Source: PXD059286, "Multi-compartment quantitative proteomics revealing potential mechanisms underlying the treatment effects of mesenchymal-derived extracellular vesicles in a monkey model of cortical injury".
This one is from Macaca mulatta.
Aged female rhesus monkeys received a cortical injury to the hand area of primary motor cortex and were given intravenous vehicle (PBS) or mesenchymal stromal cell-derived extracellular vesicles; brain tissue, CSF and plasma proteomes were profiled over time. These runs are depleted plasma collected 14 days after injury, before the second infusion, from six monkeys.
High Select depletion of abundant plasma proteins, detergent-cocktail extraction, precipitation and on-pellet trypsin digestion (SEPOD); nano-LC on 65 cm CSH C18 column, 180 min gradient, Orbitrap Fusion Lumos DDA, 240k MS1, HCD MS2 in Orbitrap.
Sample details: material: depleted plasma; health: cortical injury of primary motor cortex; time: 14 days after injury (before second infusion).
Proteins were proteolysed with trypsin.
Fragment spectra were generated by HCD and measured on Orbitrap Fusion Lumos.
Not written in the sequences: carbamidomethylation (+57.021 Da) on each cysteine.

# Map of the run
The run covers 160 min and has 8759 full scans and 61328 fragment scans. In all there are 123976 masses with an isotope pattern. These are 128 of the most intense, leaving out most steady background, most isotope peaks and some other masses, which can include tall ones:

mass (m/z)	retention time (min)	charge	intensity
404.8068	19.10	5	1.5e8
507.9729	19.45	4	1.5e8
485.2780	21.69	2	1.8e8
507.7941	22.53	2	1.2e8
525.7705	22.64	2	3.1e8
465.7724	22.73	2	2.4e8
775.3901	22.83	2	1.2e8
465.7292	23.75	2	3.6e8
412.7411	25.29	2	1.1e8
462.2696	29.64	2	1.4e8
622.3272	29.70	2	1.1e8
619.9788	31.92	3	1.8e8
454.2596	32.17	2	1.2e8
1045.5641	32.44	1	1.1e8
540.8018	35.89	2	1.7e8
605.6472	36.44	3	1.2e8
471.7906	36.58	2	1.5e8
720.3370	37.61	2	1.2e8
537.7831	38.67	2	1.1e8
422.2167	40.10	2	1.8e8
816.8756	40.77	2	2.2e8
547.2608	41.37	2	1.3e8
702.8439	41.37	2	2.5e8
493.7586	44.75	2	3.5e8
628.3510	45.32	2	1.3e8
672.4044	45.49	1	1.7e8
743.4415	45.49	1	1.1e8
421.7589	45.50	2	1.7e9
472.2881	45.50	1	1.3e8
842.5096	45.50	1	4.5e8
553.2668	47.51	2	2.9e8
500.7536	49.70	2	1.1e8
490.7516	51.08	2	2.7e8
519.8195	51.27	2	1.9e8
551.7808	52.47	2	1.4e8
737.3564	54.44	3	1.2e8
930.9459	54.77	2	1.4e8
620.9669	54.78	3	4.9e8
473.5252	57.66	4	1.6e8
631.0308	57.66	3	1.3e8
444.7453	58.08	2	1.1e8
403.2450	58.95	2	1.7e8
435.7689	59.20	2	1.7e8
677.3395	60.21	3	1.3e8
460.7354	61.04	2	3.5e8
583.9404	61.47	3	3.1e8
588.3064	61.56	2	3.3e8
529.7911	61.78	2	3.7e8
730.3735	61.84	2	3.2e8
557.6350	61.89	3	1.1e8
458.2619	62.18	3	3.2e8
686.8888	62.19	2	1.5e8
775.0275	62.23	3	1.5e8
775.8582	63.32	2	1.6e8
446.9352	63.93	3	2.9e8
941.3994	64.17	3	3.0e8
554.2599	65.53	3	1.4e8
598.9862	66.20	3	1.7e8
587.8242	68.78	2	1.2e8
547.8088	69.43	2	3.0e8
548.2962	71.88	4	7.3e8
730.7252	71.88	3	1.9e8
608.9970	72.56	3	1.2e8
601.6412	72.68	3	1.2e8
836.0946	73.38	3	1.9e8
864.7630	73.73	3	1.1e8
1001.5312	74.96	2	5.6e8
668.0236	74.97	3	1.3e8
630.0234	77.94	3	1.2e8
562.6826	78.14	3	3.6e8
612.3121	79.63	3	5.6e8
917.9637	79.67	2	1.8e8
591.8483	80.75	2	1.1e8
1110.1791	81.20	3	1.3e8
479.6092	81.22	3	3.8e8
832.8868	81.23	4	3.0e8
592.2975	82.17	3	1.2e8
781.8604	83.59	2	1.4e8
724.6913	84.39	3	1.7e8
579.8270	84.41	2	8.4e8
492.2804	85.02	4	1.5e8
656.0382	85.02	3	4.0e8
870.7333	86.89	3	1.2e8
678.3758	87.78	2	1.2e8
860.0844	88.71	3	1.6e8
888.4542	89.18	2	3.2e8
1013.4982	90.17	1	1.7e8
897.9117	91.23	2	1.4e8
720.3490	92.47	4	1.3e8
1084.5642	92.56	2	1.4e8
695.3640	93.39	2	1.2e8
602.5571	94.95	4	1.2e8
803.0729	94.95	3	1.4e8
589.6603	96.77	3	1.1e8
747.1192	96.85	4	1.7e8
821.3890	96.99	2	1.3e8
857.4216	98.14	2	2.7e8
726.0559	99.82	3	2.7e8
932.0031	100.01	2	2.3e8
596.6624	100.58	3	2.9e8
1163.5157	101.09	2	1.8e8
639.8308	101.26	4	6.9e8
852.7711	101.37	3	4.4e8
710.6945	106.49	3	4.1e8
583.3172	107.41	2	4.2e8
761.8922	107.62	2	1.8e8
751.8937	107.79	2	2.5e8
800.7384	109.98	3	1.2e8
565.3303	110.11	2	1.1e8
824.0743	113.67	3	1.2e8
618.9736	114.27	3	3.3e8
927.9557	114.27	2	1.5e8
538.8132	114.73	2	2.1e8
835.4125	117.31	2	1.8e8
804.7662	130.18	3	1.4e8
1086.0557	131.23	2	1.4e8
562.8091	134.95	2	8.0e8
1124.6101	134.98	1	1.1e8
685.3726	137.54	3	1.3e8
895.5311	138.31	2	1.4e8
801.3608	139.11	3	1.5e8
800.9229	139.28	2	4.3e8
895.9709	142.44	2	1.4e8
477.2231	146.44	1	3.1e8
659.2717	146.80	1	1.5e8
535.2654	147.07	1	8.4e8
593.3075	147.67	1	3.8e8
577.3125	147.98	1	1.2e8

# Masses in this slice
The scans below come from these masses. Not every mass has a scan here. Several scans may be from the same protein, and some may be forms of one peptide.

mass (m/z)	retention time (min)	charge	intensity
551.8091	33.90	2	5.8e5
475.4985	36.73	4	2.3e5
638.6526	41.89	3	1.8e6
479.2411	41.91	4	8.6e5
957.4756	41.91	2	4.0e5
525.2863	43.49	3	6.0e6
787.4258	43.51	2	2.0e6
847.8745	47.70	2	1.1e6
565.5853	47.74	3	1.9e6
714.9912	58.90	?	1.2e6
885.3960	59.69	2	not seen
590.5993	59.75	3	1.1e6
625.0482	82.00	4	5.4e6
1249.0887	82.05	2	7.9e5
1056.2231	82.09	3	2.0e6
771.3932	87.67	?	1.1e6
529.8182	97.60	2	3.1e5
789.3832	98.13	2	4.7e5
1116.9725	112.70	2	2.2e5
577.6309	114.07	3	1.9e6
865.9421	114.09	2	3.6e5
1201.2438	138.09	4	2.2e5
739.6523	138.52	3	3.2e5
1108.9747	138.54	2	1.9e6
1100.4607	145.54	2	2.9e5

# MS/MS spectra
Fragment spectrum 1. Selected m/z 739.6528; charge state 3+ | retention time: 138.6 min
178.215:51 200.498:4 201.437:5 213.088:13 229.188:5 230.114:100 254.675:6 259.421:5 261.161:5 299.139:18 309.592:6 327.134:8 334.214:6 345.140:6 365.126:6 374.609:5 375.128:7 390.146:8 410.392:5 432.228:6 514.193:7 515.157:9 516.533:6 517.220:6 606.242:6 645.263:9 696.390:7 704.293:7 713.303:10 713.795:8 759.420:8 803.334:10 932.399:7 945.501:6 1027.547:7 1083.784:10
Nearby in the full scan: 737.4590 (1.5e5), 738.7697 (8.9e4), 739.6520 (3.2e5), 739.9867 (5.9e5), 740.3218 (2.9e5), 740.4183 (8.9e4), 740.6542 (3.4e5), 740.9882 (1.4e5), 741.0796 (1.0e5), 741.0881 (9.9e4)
Sequence: QCQDLGTFTENMVVFGCPN
Posterior probability: 60%
Next best: another sequence or form (confidence 40%)
What each peak is: y2-NH3 (213.09), y2 (230.11), int. TEN (345.14), int. FGC (365.13), y3 (390.15), b4-NH3 (515.16), b5 (645.26), b7 (803.33), b8-H2O (932.40)

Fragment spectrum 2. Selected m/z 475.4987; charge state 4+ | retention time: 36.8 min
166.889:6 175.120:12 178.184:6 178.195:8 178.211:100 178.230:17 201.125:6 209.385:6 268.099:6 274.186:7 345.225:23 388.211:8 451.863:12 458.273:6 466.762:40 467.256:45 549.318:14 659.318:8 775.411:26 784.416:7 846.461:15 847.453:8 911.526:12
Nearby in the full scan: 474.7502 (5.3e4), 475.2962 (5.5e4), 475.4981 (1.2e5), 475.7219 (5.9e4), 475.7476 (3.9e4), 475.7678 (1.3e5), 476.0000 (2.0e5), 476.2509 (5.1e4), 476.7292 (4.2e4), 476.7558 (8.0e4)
Sequence: KGHESSADIKAPEGFAVR
Posterior probability: 90%
Next best: none
What each peak is: y1 (175.12), y2 (274.19), y3 (345.23), y7 2+ (388.21), y5 (549.32), y7 (775.41), y8 (846.46)

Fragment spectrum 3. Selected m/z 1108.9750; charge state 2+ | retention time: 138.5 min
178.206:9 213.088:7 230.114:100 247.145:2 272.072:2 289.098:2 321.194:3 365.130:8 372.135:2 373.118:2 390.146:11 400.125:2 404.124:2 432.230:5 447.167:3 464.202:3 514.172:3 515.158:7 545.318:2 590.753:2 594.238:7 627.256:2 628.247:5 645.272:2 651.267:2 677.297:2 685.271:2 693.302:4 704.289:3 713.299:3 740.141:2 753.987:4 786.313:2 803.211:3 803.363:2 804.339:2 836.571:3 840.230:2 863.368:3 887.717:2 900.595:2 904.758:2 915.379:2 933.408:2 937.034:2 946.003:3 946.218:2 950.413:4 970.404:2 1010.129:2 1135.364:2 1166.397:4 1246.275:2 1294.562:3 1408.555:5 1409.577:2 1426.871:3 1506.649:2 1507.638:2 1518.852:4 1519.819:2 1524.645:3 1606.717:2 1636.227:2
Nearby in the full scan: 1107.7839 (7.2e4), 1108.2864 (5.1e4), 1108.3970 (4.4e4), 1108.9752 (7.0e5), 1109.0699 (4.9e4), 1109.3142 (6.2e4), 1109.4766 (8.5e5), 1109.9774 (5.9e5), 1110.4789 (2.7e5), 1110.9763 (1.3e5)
Sequence: QCQDLGTFTENMVVFGCPN
Posterior probability: 99%
Next best: none
What each peak is: y2-NH3 (213.09), y2 (230.11), int. VF (247.15), b2-NH3 (272.07), b2 (289.10), int. FGC (365.13), y3-H2O (372.14), y3-NH3 (373.12), y3 (390.15), b3-NH3 (400.13), int. CQD (404.12), y4 (447.17), b4-H2O (514.17), b4-NH3 (515.16), y5 (594.24), b5-H2O (627.26), b5-NH3 (628.25), b5 (645.27), b6-NH3 (685.27), y6 (693.30), b7-NH3 (786.31), b8 (950.41), b11 (1294.56), b12-NH3 (1408.56), b13-H2O (1506.65), b13-NH3 (1507.64), b13 (1524.65), b14-NH3 (1606.72)

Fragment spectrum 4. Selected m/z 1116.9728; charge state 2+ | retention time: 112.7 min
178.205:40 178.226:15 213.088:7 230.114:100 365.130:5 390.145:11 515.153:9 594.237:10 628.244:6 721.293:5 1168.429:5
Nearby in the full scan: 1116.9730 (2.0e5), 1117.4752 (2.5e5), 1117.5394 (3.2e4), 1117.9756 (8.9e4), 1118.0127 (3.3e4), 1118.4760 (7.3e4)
Against scan 3, this peptide measures about 16.00 Da heavier. The peaks in common include scan 3's y2, y3 and y5.
Sequence: QCQDLGTFTENM[Oxidation]VVFGCPN
Posterior probability: 60%
Next best: another sequence or form (confidence 40%)
What each peak is: y2-NH3 (213.09), y2 (230.11), int. FGC (365.13), y3 (390.15), b4-NH3 (515.15), y5 (594.24), b5-NH3 (628.24)

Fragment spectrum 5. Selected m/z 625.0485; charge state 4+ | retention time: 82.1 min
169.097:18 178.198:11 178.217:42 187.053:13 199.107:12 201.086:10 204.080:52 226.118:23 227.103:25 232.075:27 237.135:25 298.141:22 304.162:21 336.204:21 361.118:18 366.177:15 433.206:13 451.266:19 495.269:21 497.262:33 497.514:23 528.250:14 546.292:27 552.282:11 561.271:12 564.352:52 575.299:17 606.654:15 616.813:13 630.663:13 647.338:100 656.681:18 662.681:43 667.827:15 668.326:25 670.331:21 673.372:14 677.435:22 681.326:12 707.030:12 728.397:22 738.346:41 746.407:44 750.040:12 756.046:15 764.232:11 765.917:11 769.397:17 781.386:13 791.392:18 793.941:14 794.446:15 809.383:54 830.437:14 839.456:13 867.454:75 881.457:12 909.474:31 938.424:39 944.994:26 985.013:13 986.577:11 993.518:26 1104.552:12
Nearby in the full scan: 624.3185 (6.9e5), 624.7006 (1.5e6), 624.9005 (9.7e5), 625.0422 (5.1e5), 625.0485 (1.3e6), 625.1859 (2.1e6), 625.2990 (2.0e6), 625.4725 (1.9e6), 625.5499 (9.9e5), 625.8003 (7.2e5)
Sequence: CAEENCFIQKLDDKVTLEER
Posterior probability: 99%
Next best: none
What each peak is: a2 (204.08), b2 (232.08), y2 (304.16), b3 (361.12), y3 (433.21), y8 2+ (495.27), y4 (546.29), y5 (647.34), y11 2+ (673.37), y6-H2O (728.40), y6 (746.41), y18 3+ (756.05), b6 (764.23), y13 2+ (793.94), y13 2+ M+1 (794.45), y9 (1104.55)

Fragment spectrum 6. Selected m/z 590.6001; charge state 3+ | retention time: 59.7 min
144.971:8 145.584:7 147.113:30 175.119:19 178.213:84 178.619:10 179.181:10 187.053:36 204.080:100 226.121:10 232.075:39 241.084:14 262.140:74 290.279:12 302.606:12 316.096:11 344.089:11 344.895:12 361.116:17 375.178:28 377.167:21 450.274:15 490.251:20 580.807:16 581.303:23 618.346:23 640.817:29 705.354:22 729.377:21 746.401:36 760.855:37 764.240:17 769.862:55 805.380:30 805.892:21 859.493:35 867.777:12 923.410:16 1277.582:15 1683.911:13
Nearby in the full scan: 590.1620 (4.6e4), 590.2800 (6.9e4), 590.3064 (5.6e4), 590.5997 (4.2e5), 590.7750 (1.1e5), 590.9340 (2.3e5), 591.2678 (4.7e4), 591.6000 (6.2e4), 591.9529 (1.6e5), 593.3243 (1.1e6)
Against scan 5, the neutral mass is about 727.39 Da lighter. Shared peaks include that scan's b2, b3 and b6. Moved by the same mass: scan 5's y9 to 377.17 (y3 here).
Sequence: CAEENCFIQKLDDK
Posterior probability: 99%
Next best: none
What each peak is: y1 (147.11), a2 (204.08), b2 (232.08), y2 (262.14), b3 (361.12), y3 (377.17), y4 (490.25), y5 (618.35), y10 2+ (640.82), y6-NH3 (729.38), y6 (746.40), y12-H2O 2+ (760.86), b6 (764.24), y12 2+ (769.86), y13 2+ (805.38), y7 (859.49)

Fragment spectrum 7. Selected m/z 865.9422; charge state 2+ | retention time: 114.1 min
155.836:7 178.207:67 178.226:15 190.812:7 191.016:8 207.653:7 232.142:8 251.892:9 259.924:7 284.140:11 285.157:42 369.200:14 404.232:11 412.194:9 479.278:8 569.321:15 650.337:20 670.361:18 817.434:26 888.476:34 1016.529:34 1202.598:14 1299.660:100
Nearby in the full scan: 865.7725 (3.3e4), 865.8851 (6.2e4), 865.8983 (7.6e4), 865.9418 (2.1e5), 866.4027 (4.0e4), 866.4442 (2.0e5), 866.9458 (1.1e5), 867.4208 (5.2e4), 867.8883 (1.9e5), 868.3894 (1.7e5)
Sequence: LGNFPWQAFTSIHGR
Posterior probability: 99%
Next best: none
What each peak is: y2 (232.14), int. PW (284.14), b3 (285.16), y3 (369.20), y5 (569.32), y11 2+ (650.34), y6 (670.36), y7 (817.43), y8 (888.48), y9 (1016.53), y10 (1202.60), y11 (1299.66)

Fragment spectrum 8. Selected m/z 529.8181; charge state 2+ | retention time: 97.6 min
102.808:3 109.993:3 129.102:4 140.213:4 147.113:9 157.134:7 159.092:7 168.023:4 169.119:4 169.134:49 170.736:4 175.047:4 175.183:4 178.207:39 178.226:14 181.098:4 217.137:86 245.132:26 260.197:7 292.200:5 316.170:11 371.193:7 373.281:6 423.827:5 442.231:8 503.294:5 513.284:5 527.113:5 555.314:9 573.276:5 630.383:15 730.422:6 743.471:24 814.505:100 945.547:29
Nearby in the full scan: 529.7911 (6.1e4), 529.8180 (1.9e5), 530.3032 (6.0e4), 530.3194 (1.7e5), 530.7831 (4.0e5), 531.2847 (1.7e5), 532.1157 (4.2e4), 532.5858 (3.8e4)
Sequence: IMAIEQIIK
Posterior probability: 99%
Next best: none
What each peak is: y1-H2O (129.10), y1 (147.11), a2 (217.14), b2 (245.13), y2 (260.20), b3 (316.17), int. IEQ (371.19), y3 (373.28), int. AIEQ (442.23), y5 (630.38), y6 (743.47), y7 (814.51), y8 (945.55)

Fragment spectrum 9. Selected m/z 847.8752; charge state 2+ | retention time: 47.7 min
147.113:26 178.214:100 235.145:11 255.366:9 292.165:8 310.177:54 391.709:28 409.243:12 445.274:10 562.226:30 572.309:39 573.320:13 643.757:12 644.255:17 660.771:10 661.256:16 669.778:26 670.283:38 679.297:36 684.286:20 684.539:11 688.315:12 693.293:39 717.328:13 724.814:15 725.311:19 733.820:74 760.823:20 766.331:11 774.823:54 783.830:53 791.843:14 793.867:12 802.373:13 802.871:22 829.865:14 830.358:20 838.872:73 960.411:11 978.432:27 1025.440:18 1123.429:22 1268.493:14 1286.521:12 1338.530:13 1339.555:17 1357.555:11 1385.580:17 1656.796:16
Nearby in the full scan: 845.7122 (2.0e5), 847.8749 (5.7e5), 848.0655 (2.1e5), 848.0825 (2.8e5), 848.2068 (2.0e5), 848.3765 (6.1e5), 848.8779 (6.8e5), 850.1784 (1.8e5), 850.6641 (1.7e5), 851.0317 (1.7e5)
Sequence: LDKACEPGVDYVYK + a calcium ion in place of two protons (+37.947 Da) (site open)
Posterior probability: 90%
Next best: none
What each peak is: y1 (147.11), y2-H2O (292.17), y2 (310.18), y3 (409.24), b10 2+ (562.23), y4 (572.31), b11 2+ (643.76), b11 2+ M+1 (644.26), y11-H2O 2+ (660.77), y11-NH3 2+ (661.26), y11 2+ (669.78), y11 2+ M+1 (670.28), b12-H2O 2+ (684.29), b12 2+ (693.29), b6 (717.33), y12-H2O 2+ (724.81), y12-NH3 2+ (725.31), y12 2+ (733.82), b13 2+ (774.82), p-H2O 2+ (838.87), y8-H2O (960.41), y8 (978.43), b10 (1123.43), b11-H2O (1268.49), b11 (1286.52), y11 (1338.53), b12 (1385.58)

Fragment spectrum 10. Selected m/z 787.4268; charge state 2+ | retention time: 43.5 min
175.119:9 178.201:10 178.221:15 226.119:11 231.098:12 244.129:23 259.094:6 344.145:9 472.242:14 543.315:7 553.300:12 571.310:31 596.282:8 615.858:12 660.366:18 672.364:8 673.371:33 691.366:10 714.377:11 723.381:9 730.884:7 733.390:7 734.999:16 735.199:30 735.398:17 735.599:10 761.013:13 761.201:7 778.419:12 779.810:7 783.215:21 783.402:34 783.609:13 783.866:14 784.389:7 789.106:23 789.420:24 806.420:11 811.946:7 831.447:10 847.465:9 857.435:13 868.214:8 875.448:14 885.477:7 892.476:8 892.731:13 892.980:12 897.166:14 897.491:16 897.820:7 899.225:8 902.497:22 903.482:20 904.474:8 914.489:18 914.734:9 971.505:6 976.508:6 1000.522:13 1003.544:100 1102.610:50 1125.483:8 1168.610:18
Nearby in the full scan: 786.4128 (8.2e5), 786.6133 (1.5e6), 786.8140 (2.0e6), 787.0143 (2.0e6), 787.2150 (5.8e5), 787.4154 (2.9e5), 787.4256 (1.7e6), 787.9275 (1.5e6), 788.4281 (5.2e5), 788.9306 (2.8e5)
Sequence: LDDKVTLEERLDK
Posterior probability: 99%
Next best: none
What each peak is: int. EE-CO (231.10), y2-H2O (244.13), int. EE (259.09), b3 (344.15), b4 (472.24), a5 (543.32), b5-H2O (553.30), b5 (571.31), y10 2+ (615.86), y5 (660.37), b6 (672.36), y11 2+ (673.37), b12 2+ (714.38), y12 2+ (730.88), p-H2O 2+ (778.42), y6 (789.42), y7-NH3 (885.48), y7 (902.50), b8 (914.49), y8 (1003.54), y9 (1102.61)

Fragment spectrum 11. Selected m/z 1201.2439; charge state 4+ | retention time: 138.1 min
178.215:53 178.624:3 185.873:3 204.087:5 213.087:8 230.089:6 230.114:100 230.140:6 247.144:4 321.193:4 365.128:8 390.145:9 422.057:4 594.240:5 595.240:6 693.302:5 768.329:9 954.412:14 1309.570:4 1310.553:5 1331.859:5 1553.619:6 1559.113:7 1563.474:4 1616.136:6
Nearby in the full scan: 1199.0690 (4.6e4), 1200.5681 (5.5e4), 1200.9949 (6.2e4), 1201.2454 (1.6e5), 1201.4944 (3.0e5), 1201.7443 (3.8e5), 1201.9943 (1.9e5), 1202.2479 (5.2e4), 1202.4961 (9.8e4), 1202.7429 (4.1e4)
Sequence: DTWVEHWPEEDECQDEENQKQCQDLGTFTENMVVFGCPN at M+1
Posterior probability: 55%
Next best: another sequence or form (confidence 45%)
What each peak is: y2-NH3 (213.09), y2 (230.11), int. VF (247.14), int. FGC (365.13), y3 (390.15), y5 (594.24), y5 M+1 (595.24), y6 (693.30), b6 (768.33), b7 (954.41), b12 (1553.62)

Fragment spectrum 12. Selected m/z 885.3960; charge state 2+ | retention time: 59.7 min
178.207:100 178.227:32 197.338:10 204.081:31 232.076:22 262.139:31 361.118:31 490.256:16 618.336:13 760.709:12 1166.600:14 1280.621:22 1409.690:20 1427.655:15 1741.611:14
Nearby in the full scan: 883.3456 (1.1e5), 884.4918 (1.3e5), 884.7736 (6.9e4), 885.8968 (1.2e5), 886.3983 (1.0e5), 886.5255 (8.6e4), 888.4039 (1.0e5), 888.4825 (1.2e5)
The same neutral mass as scan 6, in a different charge state and at about the same time. The peaks in common include that scan's b2, b3, y2, y4 and y5.
Sequence: CAEENCFIQKLDDK
Posterior probability: 99%
Next best: none
What each peak is: a2 (204.08), b2 (232.08), y2 (262.14), b3 (361.12), y4 (490.26), y5 (618.34), y9 (1166.60), y10 (1280.62), y11 (1409.69)

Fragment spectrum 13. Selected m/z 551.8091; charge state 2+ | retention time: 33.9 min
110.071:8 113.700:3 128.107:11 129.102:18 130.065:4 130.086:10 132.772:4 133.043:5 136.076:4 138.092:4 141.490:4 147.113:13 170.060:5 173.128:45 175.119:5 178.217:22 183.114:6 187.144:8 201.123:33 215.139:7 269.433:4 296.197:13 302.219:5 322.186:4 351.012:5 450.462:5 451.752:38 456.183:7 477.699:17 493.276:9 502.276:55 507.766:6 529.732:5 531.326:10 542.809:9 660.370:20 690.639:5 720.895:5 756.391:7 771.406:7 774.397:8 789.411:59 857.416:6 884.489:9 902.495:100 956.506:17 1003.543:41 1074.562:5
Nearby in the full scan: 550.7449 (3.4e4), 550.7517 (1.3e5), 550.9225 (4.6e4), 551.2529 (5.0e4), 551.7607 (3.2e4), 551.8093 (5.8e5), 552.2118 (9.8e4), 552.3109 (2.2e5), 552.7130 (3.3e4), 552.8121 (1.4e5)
Relative to scan 10, this peptide measures about 471.24 Da lighter. Shared peaks include scan 10's y5, y6, y7 and y8. Moved by the same mass: scan 10's b6 to 201.12 (b2 here).
Sequence: VTLEERLDK
Posterior probability: 99%
Next best: none
What each peak is: y1-H2O (129.10), y1-NH3 (130.09), y1 (147.11), a2 (173.13), b2-H2O (183.11), int. TL-CO (187.14), b2 (201.12), int. TL (215.14), b3-H2O (296.20), y7 2+ (451.75), y8 2+ (502.28), y4 (531.33), p-H2O 2+ (542.81), y5 (660.37), y6-H2O (771.41), y6 (789.41), y7-H2O (884.49), y7 (902.50), b8 (956.51), y8 (1003.54)

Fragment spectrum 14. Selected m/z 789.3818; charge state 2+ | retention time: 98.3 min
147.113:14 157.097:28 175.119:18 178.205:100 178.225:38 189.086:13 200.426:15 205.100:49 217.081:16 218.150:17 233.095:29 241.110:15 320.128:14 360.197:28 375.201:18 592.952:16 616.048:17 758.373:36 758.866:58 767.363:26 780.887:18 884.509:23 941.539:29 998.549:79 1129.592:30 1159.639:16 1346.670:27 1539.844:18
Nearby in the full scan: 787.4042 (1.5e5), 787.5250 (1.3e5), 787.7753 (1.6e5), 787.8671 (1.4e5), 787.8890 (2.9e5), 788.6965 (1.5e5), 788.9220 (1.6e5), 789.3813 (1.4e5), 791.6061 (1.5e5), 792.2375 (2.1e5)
Sequence: TMSEMGGPVEDLIAK
Posterior probability: 99%
Next best: none
What each peak is: y1 (147.11), a2 (205.10), y2 (218.15), b2 (233.10), b3 (320.13), y8 (884.51), y9 (941.54), y10 (998.55), y11 (1129.59)

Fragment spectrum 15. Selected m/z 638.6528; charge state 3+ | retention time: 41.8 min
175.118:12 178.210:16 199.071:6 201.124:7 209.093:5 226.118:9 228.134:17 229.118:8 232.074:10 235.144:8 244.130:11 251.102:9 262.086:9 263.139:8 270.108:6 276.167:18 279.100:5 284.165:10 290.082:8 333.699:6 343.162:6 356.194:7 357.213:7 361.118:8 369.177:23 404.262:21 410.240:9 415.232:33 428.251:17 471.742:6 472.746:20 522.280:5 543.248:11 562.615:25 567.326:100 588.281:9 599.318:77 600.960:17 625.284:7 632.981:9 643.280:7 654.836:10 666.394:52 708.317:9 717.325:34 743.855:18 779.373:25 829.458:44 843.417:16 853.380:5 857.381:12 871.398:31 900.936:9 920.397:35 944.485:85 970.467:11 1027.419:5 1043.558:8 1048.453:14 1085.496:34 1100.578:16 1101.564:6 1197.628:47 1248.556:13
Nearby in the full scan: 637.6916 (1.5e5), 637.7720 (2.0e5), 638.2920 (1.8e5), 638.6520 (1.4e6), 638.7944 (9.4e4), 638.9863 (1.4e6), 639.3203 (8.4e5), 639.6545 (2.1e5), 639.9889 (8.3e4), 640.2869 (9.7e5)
Compared with scan 9, the neutral mass is about 219.20 Da heavier. The peaks in common include scan 9's b6. Moved by the same mass, divided by the ion's charge: scan 9's y8 to 1197.63 (y10 here), y11 2+ to 779.37 (y13 2+ here), y12 2+ to 843.42 (y14 2+ here).
Sequence: LDKACEPGVDYVYKTR
Posterior probability: 99%
Next best: none
What each peak is: y1 (175.12), a2 (201.12), b2 (229.12), int. AC (232.07), int. YV-CO (235.14), int. DK (244.13), int. DY-CO (251.10), int. CE-CO (262.09), int. YV (263.14), y2 (276.17), int. DY (279.10), y4 2+ (284.17), int. CE (290.08), y5 2+ (333.70), b3 (357.21), int. ACE (361.12), int. PGVD (369.18), y3 (404.26), b4-H2O (410.24), y6 2+ (415.23), b4 (428.25), y7 2+ (472.75), y8 2+ (522.28), b10 2+ (543.25), y14 3+ (562.62), y4 (567.33), b5 (588.28), y10 2+ (599.32), y15 3+ (600.96), p-NH3 3+ (632.98), y11-H2O 2+ (654.84), y5 (666.39), b6 (717.33), y12 2+ (743.86), y13 2+ (779.37), y6 (829.46), y14 2+ (843.42), b8-H2O (853.38), b8 (871.40), y15 2+ (900.94), y7 (944.49), b9 (970.47), y8 (1043.56), b10 (1085.50), y9 (1100.58), y10 (1197.63), b11 (1248.56)

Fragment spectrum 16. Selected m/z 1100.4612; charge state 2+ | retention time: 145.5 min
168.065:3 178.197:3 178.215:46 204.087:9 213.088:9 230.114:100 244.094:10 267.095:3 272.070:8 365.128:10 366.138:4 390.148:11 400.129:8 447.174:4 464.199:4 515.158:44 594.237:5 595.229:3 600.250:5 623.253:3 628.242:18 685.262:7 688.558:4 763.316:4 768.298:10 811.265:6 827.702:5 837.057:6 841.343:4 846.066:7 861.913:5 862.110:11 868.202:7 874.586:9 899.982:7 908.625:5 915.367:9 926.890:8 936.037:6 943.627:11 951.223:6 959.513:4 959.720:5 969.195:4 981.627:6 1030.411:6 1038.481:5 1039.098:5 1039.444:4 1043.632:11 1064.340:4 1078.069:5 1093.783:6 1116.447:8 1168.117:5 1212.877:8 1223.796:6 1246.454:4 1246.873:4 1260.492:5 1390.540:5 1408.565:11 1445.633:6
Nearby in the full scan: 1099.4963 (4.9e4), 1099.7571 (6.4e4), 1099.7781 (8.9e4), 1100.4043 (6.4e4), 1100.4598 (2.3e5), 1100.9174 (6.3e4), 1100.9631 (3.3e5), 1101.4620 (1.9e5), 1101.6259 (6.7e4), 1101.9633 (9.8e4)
Compared with scan 3, this peptide measures about 17.03 Da lighter. Recurring here: scan 3's y2, y3, y4 and y5. Shifted by that mass: that scan's b2 to 272.07, b5 to 628.24.
Sequence: [Gln->pyro-Glu]-QCQDLGTFTENMVVFGCPN
Posterior probability: 99%
Next best: none
What each peak is: y2-NH3 (213.09), y2 (230.11), int. QD (244.09), b2 (272.07), int. FGC (365.13), y3 (390.15), b3 (400.13), y4 (447.17), int. VFGC (464.20), b4 (515.16), y5 (594.24), a5 (600.25), b5 (628.24), b6 (685.26), b7-H2O (768.30), b8-H2O (915.37), b11-NH3 (1260.49), b12-H2O (1390.54), b12 (1408.57)

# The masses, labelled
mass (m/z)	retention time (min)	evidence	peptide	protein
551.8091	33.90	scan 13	VTLEERLDK	Complement C3 (H9EXI6)
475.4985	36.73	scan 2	KGHESSADIKAPEGFAVR	C1RL
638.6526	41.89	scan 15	LDKACEPGVDYVYKTR	Complement C3 (H9EXI6)
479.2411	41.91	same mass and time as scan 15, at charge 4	LDKACEPGVDYVYKTR	Complement C3 (H9EXI6)
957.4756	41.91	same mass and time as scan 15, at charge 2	LDKACEPGVDYVYKTR	Complement C3 (H9EXI6)
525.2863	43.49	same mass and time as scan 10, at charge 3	LDDKVTLEERLDK	Complement C3 (H9EXI6)
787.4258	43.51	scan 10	LDDKVTLEERLDK	Complement C3 (H9EXI6)
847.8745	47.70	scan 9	LDKACEPGVDYVYK with a calcium ion in place of two protons (+37.947 Da); the site is not settled	Complement C3 (H9EXI6)
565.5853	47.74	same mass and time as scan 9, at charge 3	LDKACEPGVDYVYK with a calcium ion in place of two protons (+37.947 Da) (unlocalised)	Complement C3 (H9EXI6)
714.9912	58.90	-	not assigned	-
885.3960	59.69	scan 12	CAEENCFIQKLDDK	Complement C3 (H9EXI6)
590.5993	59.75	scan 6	CAEENCFIQKLDDK	Complement C3 (H9EXI6)
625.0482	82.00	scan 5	CAEENCFIQKLDDKVTLEER	Complement C3 (H9EXI6)
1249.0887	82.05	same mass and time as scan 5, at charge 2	CAEENCFIQKLDDKVTLEER	Complement C3 (H9EXI6)
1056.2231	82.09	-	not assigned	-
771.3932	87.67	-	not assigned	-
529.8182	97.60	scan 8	IMAIEQIIK	Complement C3 (H9EXI6)
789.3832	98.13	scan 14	TMSEMGGPVEDLIAK	IFITM10
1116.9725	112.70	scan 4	QCQDLGTFTENM[Oxidation]VVFGCPN (uncertain)	Complement C3 (H9EXI6), if the peptide is right
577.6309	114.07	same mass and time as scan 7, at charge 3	LGNFPWQAFTSIHGR	C1RL
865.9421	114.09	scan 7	LGNFPWQAFTSIHGR	C1RL
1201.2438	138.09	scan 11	DTWVEHWPEEDECQDEENQKQCQDLGTFTENMVVFGCPN at M+1 (uncertain)	Complement C3 (H9EXI6), if the peptide is right
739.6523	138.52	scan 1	QCQDLGTFTENMVVFGCPN (uncertain)	Complement C3 (H9EXI6), if the peptide is right
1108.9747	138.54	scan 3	QCQDLGTFTENMVVFGCPN	Complement C3 (H9EXI6)
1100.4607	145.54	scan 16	[Gln->pyro-Glu]-QCQDLGTFTENMVVFGCPN	Complement C3 (H9EXI6)

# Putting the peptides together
- Scans 2 and 7: 2 peptides of Complement C1r subcomponent-like protein (C1RL, H9EXP2). These scans cover residues 63-80 and 253-267 of its 487 residues.
- Scans 3, 5, 6, 8, 9, 10, 12, 13, 15 and 16: 8 peptides of Complement C3 (C3, H9EXI6). These scans cover residues 1513-1548, 1562-1570 and 1645-1663 of its 1663 residues. Scans 1, 4 and 11 may belong here too.